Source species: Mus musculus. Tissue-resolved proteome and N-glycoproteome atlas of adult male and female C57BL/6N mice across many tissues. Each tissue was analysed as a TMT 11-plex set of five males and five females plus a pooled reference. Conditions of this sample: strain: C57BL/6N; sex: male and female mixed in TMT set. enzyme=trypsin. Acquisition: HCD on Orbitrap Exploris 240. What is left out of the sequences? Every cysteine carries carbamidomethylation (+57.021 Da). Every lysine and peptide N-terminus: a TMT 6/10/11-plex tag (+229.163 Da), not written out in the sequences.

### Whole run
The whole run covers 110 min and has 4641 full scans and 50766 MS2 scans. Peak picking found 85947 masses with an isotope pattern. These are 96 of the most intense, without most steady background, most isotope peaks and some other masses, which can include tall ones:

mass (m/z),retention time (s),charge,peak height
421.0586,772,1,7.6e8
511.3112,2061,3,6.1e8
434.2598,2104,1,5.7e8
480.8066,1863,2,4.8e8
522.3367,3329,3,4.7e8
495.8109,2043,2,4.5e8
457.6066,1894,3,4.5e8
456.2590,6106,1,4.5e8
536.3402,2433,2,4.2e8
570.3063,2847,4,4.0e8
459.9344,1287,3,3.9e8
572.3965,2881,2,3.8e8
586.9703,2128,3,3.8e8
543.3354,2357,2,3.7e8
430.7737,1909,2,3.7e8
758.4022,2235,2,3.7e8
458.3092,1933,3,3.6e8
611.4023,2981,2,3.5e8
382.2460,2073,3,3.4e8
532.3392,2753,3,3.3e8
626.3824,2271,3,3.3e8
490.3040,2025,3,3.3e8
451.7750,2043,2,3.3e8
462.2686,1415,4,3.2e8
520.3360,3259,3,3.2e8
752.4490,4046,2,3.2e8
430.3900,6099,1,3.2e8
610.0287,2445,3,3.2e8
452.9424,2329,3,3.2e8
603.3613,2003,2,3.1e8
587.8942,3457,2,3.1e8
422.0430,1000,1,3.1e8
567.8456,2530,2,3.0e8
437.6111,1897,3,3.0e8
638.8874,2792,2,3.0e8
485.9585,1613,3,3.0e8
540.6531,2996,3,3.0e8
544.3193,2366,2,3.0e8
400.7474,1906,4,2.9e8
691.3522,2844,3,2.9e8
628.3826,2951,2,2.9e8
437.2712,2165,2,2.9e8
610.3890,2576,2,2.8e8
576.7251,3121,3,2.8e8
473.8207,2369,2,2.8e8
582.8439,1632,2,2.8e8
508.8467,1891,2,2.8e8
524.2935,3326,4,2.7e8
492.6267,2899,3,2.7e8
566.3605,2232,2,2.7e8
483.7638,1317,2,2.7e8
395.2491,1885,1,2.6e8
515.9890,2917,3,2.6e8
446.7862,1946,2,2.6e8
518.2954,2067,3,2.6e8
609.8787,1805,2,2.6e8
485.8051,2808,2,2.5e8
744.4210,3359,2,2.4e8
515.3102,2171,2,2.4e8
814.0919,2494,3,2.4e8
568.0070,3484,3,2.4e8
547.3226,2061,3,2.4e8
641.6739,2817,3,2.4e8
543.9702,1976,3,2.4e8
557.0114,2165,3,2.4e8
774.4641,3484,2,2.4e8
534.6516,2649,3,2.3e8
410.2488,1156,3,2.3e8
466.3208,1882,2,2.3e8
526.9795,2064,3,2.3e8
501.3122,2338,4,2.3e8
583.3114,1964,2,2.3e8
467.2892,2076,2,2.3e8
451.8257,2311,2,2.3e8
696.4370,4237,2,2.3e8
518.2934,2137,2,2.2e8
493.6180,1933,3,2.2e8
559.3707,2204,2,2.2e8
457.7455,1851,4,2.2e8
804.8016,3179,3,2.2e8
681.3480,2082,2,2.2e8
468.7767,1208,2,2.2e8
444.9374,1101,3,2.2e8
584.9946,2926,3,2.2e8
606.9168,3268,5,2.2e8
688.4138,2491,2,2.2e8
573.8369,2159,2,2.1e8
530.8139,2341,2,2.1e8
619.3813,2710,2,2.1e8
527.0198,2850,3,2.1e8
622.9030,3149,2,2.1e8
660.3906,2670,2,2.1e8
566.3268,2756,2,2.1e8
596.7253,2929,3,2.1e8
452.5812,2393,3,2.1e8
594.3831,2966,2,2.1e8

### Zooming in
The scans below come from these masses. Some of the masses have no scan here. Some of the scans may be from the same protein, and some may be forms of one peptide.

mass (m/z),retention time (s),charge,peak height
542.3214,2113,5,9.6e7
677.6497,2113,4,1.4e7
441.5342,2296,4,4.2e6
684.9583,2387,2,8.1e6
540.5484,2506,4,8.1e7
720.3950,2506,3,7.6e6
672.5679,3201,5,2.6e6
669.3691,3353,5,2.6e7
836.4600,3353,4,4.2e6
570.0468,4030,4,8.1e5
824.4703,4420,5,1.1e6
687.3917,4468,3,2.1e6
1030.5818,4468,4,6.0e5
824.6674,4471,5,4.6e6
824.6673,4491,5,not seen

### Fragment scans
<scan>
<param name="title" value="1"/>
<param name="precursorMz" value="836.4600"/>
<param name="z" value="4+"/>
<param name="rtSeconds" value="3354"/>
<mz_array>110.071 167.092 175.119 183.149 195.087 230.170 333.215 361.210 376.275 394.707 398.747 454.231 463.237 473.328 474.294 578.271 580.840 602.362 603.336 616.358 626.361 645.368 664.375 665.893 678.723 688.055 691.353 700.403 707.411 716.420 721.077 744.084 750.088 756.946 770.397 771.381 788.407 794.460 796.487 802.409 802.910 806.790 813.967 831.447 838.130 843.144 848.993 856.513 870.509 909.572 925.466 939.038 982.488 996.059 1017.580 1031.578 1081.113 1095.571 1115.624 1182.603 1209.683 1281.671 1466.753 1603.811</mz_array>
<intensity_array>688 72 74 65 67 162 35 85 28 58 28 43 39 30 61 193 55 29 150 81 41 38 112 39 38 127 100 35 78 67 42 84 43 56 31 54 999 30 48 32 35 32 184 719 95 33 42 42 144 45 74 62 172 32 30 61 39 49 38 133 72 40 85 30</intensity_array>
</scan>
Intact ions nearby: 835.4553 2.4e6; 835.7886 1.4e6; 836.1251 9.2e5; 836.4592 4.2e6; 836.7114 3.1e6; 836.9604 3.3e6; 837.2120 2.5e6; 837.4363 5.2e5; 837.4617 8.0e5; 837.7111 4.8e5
Fragment assignments: 175.119 is y1 +R, 578.271 is y6, 691.353 is y7 +I, 788.407 is y8 +P, 394.707 is y8²⁺, 925.466 is y9 +H, 463.237 is y9²⁺, 982.488 is y10 +G, 1095.571 is y11 +L, 1182.603 is y12 +S, 1281.671 is y13 +V, 1466.753 is y16 +GGA, 1603.811 is y17 +H, 802.409 is y17²⁺, 838.130 is y23³⁺, 361.210 is b1 +M, 474.294 is b2 +L, 603.336 is b3 +E, 716.420 is b4 +I, 831.447 is b5 +D, 707.411 is b8²⁺ +PQK, 756.946 is b9²⁺ +V, 813.967 is b10²⁺ +N, 870.509 is b11²⁺ +I, 939.038 is b12²⁺ +H, 626.361 is b12³⁺, 645.368 is b13³⁺ +G, 996.059 is b14²⁺ +G, 664.375 is b14³⁺, 1031.578 is b15²⁺ +A, 688.055 is b15³⁺, 1081.113 is b16²⁺ +V, 721.077 is b16³⁺, 750.088 is b17³⁺ +S, 1209.683 is b19²⁺ +LG, 806.790 is b19³⁺, 770.397 is y8-H2O, 771.381 is y8-NH3, 454.231 is y9-H2O²⁺, 1115.624 is b17-H2O²⁺, 333.215 is a1, 167.092 is internal-HG-CO, 195.087 is internal-HG, 796.487 is internal-PQKVN, 909.572 is internal-PQKVNI, 110.071 is immonium H, 230.170 is intact tag, 802.910 is y17²⁺ isotope
Putative IDs:
  MLEIDPQKVNIHGGAVSLGHPIGMSGAR 99%
Protein: Acetyl-CoA acetyltransferase, mitochondrial (Acat1, Q8QZT1)

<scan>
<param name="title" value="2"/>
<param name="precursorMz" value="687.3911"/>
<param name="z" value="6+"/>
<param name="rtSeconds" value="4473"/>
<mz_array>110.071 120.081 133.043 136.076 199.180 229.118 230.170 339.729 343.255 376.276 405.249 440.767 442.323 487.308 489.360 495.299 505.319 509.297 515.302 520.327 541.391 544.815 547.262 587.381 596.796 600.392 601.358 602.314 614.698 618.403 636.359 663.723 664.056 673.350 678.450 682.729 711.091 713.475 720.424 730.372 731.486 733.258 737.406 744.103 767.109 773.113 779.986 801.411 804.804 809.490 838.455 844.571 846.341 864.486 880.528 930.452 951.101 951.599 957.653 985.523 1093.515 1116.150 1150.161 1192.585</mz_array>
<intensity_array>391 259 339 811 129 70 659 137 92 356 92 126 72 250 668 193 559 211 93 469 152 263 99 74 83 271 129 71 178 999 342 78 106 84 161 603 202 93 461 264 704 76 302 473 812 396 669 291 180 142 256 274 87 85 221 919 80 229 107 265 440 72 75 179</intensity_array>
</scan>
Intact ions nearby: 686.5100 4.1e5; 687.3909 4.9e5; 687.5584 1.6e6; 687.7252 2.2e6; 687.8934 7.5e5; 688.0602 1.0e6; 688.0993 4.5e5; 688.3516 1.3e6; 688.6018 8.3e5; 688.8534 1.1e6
Fragment assignments: 489.360 is y2 +KL, 618.403 is y3 +E, 731.486 is y4 +I, 844.571 is y5 +L, 957.653 is y6 +L, 343.255 is b1 +I, 442.323 is b2 +V, 541.391 is b3 +V, 678.450 is b4 +H, 339.729 is b4²⁺, 809.490 is b5 +M, 405.249 is b5²⁺, 880.528 is b6 +A, 440.767 is b6²⁺, 509.297 is b7²⁺ +H, 544.815 is b8²⁺ +A, 601.358 is b9²⁺ +L, 779.986 is b10²⁺ +K, 520.327 is b10³⁺, 614.698 is b13³⁺ +PGE, 663.723 is b14³⁺ +F, 682.729 is b15³⁺ +G, 720.424 is b16³⁺ +L, 744.103 is b17³⁺ +A, 773.113 is b18³⁺ +S, 600.392 is y3-H2O, 713.475 is y4-H2O, 1150.161 is b18-H2O²⁺, 487.308 is internal-EK, 110.071 is immonium H, 120.081 is immonium F, 133.043 is immonium C(cam), 230.170 is intact tag, 664.056 is b14³⁺ isotope
Putative IDs:
  IVVHMAHALKPGEFGLASICN(deam)GGGGASALLIEKL 90%
Protein: Acetyl-CoA acetyltransferase, mitochondrial (Acat1, Q8QZT1)

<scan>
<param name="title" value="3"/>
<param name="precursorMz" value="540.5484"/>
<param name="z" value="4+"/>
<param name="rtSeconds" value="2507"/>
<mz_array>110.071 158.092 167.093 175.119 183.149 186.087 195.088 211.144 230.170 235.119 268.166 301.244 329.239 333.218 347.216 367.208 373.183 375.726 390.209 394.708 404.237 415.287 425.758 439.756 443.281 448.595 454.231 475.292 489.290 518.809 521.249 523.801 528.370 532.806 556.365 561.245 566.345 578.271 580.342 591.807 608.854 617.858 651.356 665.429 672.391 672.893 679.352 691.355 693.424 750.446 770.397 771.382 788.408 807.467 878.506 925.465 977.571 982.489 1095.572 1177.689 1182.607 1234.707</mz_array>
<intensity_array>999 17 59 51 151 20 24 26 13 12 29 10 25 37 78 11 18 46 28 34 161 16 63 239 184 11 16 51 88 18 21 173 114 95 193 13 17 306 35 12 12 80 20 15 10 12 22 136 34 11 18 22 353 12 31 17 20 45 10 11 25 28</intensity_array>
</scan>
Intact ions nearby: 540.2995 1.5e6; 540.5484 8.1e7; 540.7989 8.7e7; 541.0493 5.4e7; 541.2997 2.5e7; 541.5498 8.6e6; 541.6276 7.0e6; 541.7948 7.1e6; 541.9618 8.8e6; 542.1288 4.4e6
Against scan 1, the neutral mass is about 1183.65 Da lighter. Shared peaks include scan 1's y6, y7, y8, y8²⁺, y9, y10, y11 and y12. Moved by the same mass, divided by the ion's charge: scan 1's b12²⁺ to 347.216 (b4²⁺ here), b14²⁺ to 404.237 (b6²⁺ here), b15²⁺ to 439.756 (b7²⁺ here), b16²⁺ to 489.290 (b8²⁺ here), b19²⁺ to 617.858 (b11²⁺ here).
Fragment assignments: 175.119 is y1 +R, 390.209 is y4 +SGA, 521.249 is y5 +M, 578.271 is y6 +G, 691.355 is y7 +I, 788.408 is y8 +P, 394.708 is y8²⁺, 925.465 is y9 +H, 982.489 is y10 +G, 1095.572 is y11 +L, 1182.607 is y12 +S, 591.807 is y12²⁺, 329.239 is b1 +V, 443.281 is b2 +N, 556.365 is b3 +I, 693.424 is b4 +H, 347.216 is b4²⁺, 750.446 is b5 +G, 375.726 is b5²⁺, 807.467 is b6 +G, 404.237 is b6²⁺, 878.506 is b7 +A, 439.756 is b7²⁺, 977.571 is b8 +V, 489.290 is b8²⁺, 532.806 is b9²⁺ +S, 1177.689 is b10 +L, 1234.707 is b11 +G, 617.858 is b11²⁺, 158.092 is y1-NH3, 373.183 is y4-NH3, 561.245 is y6-NH3, 770.397 is y8-H2O, 771.382 is y8-NH3, 454.231 is y9-H2O²⁺, 523.801 is b9-H2O²⁺, 580.342 is b10-H2O²⁺, 608.854 is b11-H2O²⁺, 301.244 is a1, 415.287 is a2, 528.370 is a3, 665.429 is a4, 167.093 is internal-HG-CO, 183.149 is internal-PI-CO, 186.087 is internal-GGA, 195.088 is internal-HG, 211.144 is internal-PI, 235.119 is internal-HP, 268.166 is internal-PIG, 110.071 is immonium H, 230.170 is intact tag
Putative IDs:
  VNIHGGAVSLGHPIGMSGAR 99%
Protein: Acetyl-CoA acetyltransferase, mitochondrial (Acat1, Q8QZT1)

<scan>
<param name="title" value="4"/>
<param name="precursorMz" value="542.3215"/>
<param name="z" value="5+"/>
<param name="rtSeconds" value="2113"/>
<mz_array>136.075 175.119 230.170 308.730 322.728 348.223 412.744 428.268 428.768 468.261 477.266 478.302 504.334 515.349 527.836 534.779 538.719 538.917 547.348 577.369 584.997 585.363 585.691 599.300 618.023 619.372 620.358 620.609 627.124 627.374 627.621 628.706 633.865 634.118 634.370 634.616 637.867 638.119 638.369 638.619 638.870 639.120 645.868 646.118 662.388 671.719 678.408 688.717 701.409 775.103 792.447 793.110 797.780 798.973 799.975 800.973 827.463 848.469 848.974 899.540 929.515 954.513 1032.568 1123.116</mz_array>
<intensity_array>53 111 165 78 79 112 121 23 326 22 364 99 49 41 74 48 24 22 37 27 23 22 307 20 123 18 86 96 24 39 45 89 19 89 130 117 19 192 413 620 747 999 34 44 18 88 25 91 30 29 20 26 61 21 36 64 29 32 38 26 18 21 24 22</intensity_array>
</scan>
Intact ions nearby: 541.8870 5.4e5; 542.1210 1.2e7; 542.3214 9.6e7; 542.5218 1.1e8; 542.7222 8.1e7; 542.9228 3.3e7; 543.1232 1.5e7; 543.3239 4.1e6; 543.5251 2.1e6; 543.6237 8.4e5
Fragment assignments: 175.119 is y1 +R, 348.223 is y3²⁺ +YK, 412.744 is y4²⁺ +E, 477.266 is y5²⁺ +E, 534.779 is y6²⁺ +D, 599.300 is y7²⁺ +E, 827.463 is y9²⁺ +VK, 584.997 is y10³⁺ +V, 618.023 is y11³⁺ +V, 1032.568 is y13²⁺ +PD, 688.717 is y13³⁺, 322.728 is b2²⁺ +GK, 428.768 is b4²⁺ +PD, 478.302 is b5²⁺ +V, 527.836 is b6²⁺ +V, 577.369 is b7²⁺ +V, 504.334 is b8³⁺ +K, 547.348 is b9³⁺ +E, 585.691 is b10³⁺ +D, 628.706 is b11³⁺ +E, 671.719 is b12³⁺ +E, 515.349 is y2-NH3, 678.408 is y3-NH3, 468.261 is y5-H2O²⁺, 538.719 is precursor-H2O⁵⁺, 538.917 is precursor-NH3⁵⁺, 136.075 is immonium Y, 230.170 is intact tag
Putative IDs:
  GKPDVVVKEDEEYKR 99%
Protein: Acetyl-CoA acetyltransferase, mitochondrial (Acat1, Q8QZT1)

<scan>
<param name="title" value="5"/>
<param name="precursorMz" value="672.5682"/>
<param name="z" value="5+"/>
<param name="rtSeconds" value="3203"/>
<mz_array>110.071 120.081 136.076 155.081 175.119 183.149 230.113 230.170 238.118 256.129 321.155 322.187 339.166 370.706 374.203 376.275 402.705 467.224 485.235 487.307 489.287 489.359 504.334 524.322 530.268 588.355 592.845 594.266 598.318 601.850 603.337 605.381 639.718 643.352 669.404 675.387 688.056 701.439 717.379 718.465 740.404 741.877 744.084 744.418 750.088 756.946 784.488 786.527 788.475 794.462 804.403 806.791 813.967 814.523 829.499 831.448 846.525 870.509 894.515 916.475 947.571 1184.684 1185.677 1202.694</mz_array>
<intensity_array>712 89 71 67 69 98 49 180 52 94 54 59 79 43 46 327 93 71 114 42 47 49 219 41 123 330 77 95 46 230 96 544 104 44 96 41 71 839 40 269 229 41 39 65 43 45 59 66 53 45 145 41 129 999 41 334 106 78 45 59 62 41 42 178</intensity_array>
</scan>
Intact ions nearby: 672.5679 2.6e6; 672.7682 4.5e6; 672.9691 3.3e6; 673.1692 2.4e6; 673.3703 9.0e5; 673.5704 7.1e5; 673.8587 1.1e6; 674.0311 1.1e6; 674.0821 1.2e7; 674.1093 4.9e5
Against scan 1, this peptide measures about 15.99 Da heavier. Recurring here: scan 1's b5, b9²⁺, b10²⁺, b11²⁺, b15³⁺, b17³⁺, b19³⁺ and y1. Shifted by that mass, divided by the ion's charge: that scan's y6 to 594.266, y8 to 804.403, y8²⁺ to 402.705.
Fragment assignments: 175.119 is y1 +R, 594.266 is y6, 804.403 is y8 +PI, 402.705 is y8²⁺, 741.877 is y16²⁺, 603.337 is b3 +MLE, 831.448 is b5 +ID, 756.946 is b9²⁺, 813.967 is b10²⁺ +N, 870.509 is b11²⁺ +I, 688.056 is b15³⁺, 750.088 is b17³⁺ +VS, 806.791 is b19³⁺ +LG, 530.268 is y6-CH4SO, 643.352 is y7-CH4SO, 740.404 is y8-CH4SO, 370.706 is y8-CH4SO²⁺, 110.071 is immonium H, 230.170 is intact tag
Putative IDs:
  MLEIDPQKVNIHGGAVSLGHPIGM(ox)SGAR 90%
Protein: Acetyl-CoA acetyltransferase, mitochondrial (Acat1, Q8QZT1)
Likely co-fragmented peptide: TGTVLIPGTTQLTQK, charge 3, m/z 672.74; its peaks: 376.275 is y1, 489.287 is b3, 504.334 is y2, 588.355 is b4, 605.381 is y3, 701.439 is b5, 718.465 is y4, 814.523 is b6, 846.525 is y5, 947.571 is y6, 1202.694 is y9

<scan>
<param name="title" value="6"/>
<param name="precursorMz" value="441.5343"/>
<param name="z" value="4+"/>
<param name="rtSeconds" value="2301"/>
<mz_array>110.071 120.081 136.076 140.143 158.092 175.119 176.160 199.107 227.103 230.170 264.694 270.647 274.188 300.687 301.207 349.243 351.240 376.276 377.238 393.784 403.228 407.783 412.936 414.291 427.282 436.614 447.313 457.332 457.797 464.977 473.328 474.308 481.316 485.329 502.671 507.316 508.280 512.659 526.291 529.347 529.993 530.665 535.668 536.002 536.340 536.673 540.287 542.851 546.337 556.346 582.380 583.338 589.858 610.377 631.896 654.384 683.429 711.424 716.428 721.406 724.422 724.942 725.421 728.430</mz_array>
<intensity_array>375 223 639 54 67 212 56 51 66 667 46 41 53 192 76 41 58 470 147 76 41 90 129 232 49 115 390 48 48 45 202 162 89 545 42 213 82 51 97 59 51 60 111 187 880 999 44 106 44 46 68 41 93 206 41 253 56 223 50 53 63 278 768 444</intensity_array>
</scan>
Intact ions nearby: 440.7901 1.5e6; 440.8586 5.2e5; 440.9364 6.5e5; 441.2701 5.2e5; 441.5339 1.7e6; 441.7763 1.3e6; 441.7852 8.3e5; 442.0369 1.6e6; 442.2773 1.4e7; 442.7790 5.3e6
Fragment assignments: 376.276 is y1 +K, 473.328 is y2 +P, 582.380 is y6²⁺, 300.687 is b3²⁺ +RVD, 583.338 is b3-NH3, 120.081 is immonium F, 230.170 is intact tag
Putative IDs:
  RVDFSKVPK 90%
Protein: Acetyl-CoA acetyltransferase, mitochondrial (Acat1, Q8QZT1)

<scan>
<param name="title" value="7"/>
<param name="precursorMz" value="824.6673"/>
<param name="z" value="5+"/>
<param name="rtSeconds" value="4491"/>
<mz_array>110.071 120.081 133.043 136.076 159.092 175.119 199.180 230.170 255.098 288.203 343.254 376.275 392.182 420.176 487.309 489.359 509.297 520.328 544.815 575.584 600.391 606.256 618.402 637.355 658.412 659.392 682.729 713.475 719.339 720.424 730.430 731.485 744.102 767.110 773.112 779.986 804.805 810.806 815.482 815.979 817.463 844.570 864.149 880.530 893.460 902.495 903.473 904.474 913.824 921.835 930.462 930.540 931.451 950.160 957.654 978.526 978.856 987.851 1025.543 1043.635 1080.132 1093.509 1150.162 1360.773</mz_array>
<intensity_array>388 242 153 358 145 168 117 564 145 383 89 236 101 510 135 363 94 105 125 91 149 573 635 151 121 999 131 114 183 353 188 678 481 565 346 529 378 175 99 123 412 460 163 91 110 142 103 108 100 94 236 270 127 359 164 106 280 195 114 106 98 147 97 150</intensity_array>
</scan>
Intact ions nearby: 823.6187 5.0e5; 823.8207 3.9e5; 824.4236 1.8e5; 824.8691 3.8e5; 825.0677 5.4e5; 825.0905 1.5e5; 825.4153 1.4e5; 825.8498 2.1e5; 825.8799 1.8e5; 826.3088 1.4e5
Same neutral mass as scan 2, in a different charge state and at about the same time. The peaks in common include that scan's b16³⁺, b17³⁺, b18³⁺, y2, y3, y4, y5 and y6.
Fragment assignments: 489.359 is y2 +KL, 618.402 is y3 +E, 731.485 is y4 +I, 844.570 is y5 +L, 957.654 is y6 +L, 343.254 is b1 +I, 880.530 is b6, 509.297 is b7²⁺ +H, 544.815 is b8²⁺ +A, 779.986 is b10²⁺ +LK, 520.328 is b10³⁺, 682.729 is b15³⁺, 1080.132 is b16²⁺ +L, 720.424 is b16³⁺, 744.102 is b17³⁺ +A, 773.112 is b18³⁺ +S, 810.806 is b19³⁺ +I, 864.149 is b20³⁺ +C, 902.495 is b21³⁺ +N(deam), 978.526 is b25³⁺, 600.391 is y3-H2O, 713.475 is y4-H2O, 1150.162 is b18-H2O²⁺, 487.309 is internal-EK, 110.071 is immonium H, 120.081 is immonium F, 133.043 is immonium C(cam), 230.170 is intact tag, 978.856 is b25³⁺ isotope
Putative IDs:
  IVVHMAHALKPGEFGLASICN(deam)GGGGASALLIEKL 80%
Protein: Acetyl-CoA acetyltransferase, mitochondrial (Acat1, Q8QZT1), if the peptide is right

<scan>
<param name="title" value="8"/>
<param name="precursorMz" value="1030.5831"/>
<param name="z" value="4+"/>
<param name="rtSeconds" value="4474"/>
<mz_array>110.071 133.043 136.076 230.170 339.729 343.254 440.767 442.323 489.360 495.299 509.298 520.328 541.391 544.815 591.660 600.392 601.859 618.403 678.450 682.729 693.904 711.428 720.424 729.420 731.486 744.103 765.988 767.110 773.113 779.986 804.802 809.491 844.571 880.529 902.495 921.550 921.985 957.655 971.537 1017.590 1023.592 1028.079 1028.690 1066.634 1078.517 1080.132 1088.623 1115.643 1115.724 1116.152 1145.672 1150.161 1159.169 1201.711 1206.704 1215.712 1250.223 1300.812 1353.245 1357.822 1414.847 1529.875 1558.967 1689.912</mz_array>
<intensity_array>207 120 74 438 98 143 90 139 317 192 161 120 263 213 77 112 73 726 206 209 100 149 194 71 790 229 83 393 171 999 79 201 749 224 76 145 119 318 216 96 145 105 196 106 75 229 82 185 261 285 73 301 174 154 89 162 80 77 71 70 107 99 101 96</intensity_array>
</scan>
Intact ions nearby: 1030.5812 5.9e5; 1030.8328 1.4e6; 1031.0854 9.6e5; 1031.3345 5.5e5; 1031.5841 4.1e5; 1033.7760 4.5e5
Same neutral mass as scan 2, at another charge and at about the same time. Recurring here: that scan's b16³⁺, b17³⁺, b18³⁺, y2, y3, y4, y5 and y6.
Fragment assignments: 489.360 is y2 +KL, 618.403 is y3 +E, 731.486 is y4 +I, 844.571 is y5 +L, 957.655 is y6 +L, 1028.690 is y7 +A, 1115.724 is y8 +S, 1300.812 is y11 +GGA, 1357.822 is y12 +G, 1414.847 is y13 +G, 1529.875 is y14 +N(deam), 1689.912 is y15 +C, 343.254 is b1 +I, 442.323 is b2 +V, 541.391 is b3 +V, 678.450 is b4 +H, 339.729 is b4²⁺, 809.491 is b5 +M, 880.529 is b6 +A, 440.767 is b6²⁺, 1017.590 is b7 +H, 509.298 is b7²⁺, 1088.623 is b8 +A, 544.815 is b8²⁺, 1201.711 is b9 +L, 1558.967 is b10 +K, 779.986 is b10²⁺, 520.328 is b10³⁺, 921.550 is b13²⁺ +PGE, 1023.592 is b15²⁺ +FG, 682.729 is b15³⁺, 1080.132 is b16²⁺ +L, 720.424 is b16³⁺, 1115.643 is b17²⁺ +A, 744.103 is b17³⁺, 1159.169 is b18²⁺ +S, 773.113 is b18³⁺, 1215.712 is b19²⁺ +I, 1353.245 is b21²⁺ +CN(deam), 902.495 is b21³⁺, 600.392 is y3-H2O, 1150.161 is b18-H2O²⁺, 1206.704 is b19-H2O²⁺, 110.071 is immonium H, 133.043 is immonium C(cam), 230.170 is intact tag, 1116.152 is b17²⁺ isotope
Putative IDs:
  IVVHMAHALKPGEFGLASICN(deam)GGGGASALLIEKL 99%
Protein: Acetyl-CoA acetyltransferase, mitochondrial (Acat1, Q8QZT1)

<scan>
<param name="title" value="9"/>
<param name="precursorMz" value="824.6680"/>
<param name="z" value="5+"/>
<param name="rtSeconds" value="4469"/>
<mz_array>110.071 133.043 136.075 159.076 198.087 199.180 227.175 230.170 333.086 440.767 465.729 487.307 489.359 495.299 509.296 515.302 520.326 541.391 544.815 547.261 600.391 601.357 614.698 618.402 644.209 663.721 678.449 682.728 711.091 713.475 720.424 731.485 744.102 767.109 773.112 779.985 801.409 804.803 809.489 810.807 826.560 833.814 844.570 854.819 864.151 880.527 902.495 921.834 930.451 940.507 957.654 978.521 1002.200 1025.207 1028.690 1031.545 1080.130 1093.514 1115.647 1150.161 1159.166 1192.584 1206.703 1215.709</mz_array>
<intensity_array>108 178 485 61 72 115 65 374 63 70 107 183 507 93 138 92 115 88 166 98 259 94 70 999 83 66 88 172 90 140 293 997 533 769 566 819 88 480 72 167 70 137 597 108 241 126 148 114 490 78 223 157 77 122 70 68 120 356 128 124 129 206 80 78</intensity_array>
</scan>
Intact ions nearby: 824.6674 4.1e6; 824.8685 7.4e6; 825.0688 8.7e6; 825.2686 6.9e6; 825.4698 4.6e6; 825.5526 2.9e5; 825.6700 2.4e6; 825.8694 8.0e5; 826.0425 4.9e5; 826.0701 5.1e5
The same neutral mass as scan 8, at another charge and at about the same time. The peaks in common include that scan's b19²⁺, b21³⁺, y2, y3, y4, y5, y6 and y7.
Fragment assignments: 489.359 is y2 +KL, 618.402 is y3 +E, 731.485 is y4 +I, 844.570 is y5 +L, 957.654 is y6 +L, 1028.690 is y7 +A, 541.391 is b3 +IVV, 678.449 is b4 +H, 809.489 is b5 +M, 880.527 is b6 +A, 440.767 is b6²⁺, 509.296 is b7²⁺ +H, 544.815 is b8²⁺ +A, 601.357 is b9²⁺ +L, 779.985 is b10²⁺ +K, 520.326 is b10³⁺, 614.698 is b13³⁺ +PGE, 663.721 is b14³⁺ +F, 682.728 is b15³⁺ +G, 1080.130 is b16²⁺ +L, 720.424 is b16³⁺, 1115.647 is b17²⁺ +A, 744.102 is b17³⁺, 1159.166 is b18²⁺ +S, 773.112 is b18³⁺, 1215.709 is b19²⁺ +I, 810.807 is b19³⁺, 864.151 is b20³⁺ +C, 902.495 is b21³⁺ +N(deam), 940.507 is b23³⁺ +GG, 978.521 is b25³⁺ +GG, 1002.200 is b26³⁺ +A, 600.391 is y3-H2O, 713.475 is y4-H2O, 826.560 is y5-H2O, 1150.161 is b18-H2O²⁺, 1206.703 is b19-H2O²⁺, 159.076 is internal-AS, 199.180 is internal-LL-CO, 227.175 is internal-LL, 333.086 is internal-CN(deam)G, 487.307 is internal-EK, 110.071 is immonium H, 133.043 is immonium C(cam), 230.170 is intact tag
Putative IDs:
  IVVHMAHALKPGEFGLASICN(deam)GGGGASALLIEKL 85%
Protein: Acetyl-CoA acetyltransferase, mitochondrial (Acat1, Q8QZT1)

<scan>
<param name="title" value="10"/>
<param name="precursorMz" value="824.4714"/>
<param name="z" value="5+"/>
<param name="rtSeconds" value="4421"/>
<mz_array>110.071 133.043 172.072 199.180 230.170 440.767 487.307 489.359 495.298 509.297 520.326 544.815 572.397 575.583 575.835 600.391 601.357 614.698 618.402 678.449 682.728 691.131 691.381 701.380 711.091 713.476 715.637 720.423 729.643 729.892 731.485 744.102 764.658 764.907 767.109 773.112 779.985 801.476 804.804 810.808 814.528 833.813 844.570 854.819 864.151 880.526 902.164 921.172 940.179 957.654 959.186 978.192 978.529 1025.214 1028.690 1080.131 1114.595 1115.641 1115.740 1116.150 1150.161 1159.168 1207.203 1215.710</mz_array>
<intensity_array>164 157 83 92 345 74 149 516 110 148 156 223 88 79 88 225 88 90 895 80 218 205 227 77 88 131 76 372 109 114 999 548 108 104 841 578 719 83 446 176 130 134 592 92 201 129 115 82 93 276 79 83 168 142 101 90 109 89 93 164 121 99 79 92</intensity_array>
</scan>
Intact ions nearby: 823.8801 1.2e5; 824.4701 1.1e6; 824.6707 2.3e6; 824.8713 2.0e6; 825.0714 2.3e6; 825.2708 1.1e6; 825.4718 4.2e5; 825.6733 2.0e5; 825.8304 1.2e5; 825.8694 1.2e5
Relative to scan 2, this peptide measures about 0.98 Da lighter. Recurring here: that scan's b16³⁺, b17³⁺, b18³⁺, y2, y3, y4, y5 and y6.
Fragment assignments: 489.359 is y2 +KL, 618.402 is y3 +E, 731.485 is y4 +I, 844.570 is y5 +L, 957.654 is y6 +L, 1028.690 is y7 +A, 678.449 is b4, 880.526 is b6 +MA, 440.767 is b6²⁺, 509.297 is b7²⁺ +H, 544.815 is b8²⁺ +A, 601.357 is b9²⁺ +L, 779.985 is b10²⁺ +K, 520.326 is b10³⁺, 614.698 is b13³⁺ +PGE, 682.728 is b15³⁺ +FG, 1080.131 is b16²⁺ +L, 720.423 is b16³⁺, 1115.641 is b17²⁺ +A, 744.102 is b17³⁺, 1159.168 is b18²⁺ +S, 773.112 is b18³⁺, 1215.710 is b19²⁺ +I, 810.808 is b19³⁺, 864.151 is b20³⁺ +C, 902.164 is b21³⁺ +N, 921.172 is b22³⁺ +G, 940.179 is b23³⁺ +G, 959.186 is b24³⁺ +G, 978.192 is b25³⁺ +G, 600.391 is y3-H2O, 713.476 is y4-H2O, 1150.161 is b18-H2O²⁺, 1207.203 is b19-NH3²⁺, 172.072 is internal-NG, 487.307 is internal-EK, 110.071 is immonium H, 133.043 is immonium C(cam), 230.170 is intact tag, 978.529 is b25³⁺ isotope, 1116.150 is b17²⁺ isotope
Putative IDs:
  IVVHMAHALKPGEFGLASICNGGGGASALLIEKL 99%
Protein: Acetyl-CoA acetyltransferase, mitochondrial (Acat1, Q8QZT1)

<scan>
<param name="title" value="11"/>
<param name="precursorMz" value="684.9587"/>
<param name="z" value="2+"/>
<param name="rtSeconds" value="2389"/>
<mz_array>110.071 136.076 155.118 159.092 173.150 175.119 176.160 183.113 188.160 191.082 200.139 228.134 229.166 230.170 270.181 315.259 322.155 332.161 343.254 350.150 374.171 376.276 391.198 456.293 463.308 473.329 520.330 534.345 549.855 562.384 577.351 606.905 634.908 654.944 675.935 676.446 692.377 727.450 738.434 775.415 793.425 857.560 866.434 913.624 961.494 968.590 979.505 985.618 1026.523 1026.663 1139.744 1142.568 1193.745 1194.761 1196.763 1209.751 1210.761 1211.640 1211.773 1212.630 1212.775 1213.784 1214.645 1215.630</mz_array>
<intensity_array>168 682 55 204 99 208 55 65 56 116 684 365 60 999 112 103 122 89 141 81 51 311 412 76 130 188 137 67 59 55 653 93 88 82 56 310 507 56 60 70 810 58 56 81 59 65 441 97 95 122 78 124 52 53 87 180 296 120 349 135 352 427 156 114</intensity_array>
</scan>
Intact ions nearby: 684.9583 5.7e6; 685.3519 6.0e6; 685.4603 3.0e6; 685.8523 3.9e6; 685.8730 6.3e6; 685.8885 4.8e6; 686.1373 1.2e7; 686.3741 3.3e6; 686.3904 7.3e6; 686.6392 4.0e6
Fragment assignments: 175.119 is y1 +R, 456.293 is y4 +PLA, 1026.663 is y7 +NVK, 343.254 is b1 +L, 913.624 is b4 +NVK, 562.384 is b6²⁺ +PL, 315.259 is a1, 676.446 is precursor-NH3²⁺, 230.170 is intact tag
Putative IDs:
  LNVKPLAR 90%
Protein: Acetyl-CoA acetyltransferase, mitochondrial (Acat1, Q8QZT1)

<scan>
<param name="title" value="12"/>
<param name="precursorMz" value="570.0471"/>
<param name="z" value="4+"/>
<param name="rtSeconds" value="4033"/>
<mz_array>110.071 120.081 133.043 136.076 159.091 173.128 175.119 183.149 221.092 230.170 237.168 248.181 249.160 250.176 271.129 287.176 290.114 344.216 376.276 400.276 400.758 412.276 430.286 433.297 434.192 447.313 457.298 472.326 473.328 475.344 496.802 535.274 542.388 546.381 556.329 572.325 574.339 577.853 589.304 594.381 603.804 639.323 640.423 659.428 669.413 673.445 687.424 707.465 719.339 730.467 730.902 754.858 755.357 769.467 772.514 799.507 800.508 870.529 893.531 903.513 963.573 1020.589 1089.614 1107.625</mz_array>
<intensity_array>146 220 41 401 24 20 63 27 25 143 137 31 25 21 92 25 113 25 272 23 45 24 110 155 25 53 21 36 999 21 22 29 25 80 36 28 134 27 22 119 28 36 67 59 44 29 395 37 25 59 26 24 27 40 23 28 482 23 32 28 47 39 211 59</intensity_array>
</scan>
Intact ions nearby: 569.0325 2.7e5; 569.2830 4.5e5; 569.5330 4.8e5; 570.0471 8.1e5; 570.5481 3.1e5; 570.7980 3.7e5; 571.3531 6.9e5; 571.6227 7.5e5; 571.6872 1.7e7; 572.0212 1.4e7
Fragment assignments: 175.119 is y1 +R, 287.176 is y4²⁺ +ELR, 535.274 is y8²⁺, 603.804 is y9²⁺ +H, 639.323 is y10²⁺ +A, 719.339 is y11²⁺ +C, 754.858 is y12²⁺ +A, 430.286 is b2 +LS, 640.423 is b4 +PL, 769.467 is b5 +E, 412.276 is b2-H2O, 110.071 is immonium H, 120.081 is immonium F, 133.043 is immonium C(cam), 230.170 is intact tag, 755.357 is y12²⁺ isotope
Putative IDs:
  LSPLEACAHSFFDELRR 99%
Protein: Glycogen synthase kinase-3 alpha (Gsk3a, Q2NL51)

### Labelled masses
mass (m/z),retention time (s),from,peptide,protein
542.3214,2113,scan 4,GKPDVVVKEDEEYKR,Acat1
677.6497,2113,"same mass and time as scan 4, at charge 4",GKPDVVVKEDEEYKR,Acat1
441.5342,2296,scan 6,RVDFSKVPK,Acat1
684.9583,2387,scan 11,LNVKPLAR,Acat1
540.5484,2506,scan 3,VNIHGGAVSLGHPIGMSGAR,Acat1
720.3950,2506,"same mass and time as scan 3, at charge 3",VNIHGGAVSLGHPIGMSGAR,Acat1
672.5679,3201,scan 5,MLEIDPQKVNIHGGAVSLGHPIGM(ox)SGAR,Acat1
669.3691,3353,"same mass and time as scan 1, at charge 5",MLEIDPQKVNIHGGAVSLGHPIGMSGAR,Acat1
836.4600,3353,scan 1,MLEIDPQKVNIHGGAVSLGHPIGMSGAR,Acat1
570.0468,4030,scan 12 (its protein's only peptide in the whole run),LSPLEACAHSFFDELRR,Gsk3a (rests on one peptide)
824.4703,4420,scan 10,IVVHMAHALKPGEFGLASICNGGGGASALLIEKL,Acat1
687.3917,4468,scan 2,IVVHMAHALKPGEFGLASICN(deam)GGGGASALLIEKL,Acat1
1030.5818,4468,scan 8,IVVHMAHALKPGEFGLASICN(deam)GGGGASALLIEKL,Acat1
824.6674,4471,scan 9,IVVHMAHALKPGEFGLASICN(deam)GGGGASALLIEKL,Acat1
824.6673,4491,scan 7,IVVHMAHALKPGEFGLASICN(deam)GGGGASALLIEKL (uncertain),"Acat1, if the peptide is right"

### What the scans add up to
- Scans 1, 2, 3, 4, 5, 6, 8, 9, 10 and 11: 6 peptides of Acetyl-CoA acetyltransferase, mitochondrial (Acat1, Q8QZT1). These scans cover residues 241-263, 301-308 and 363-424 of its 424 residues. Scan 7 may belong here too.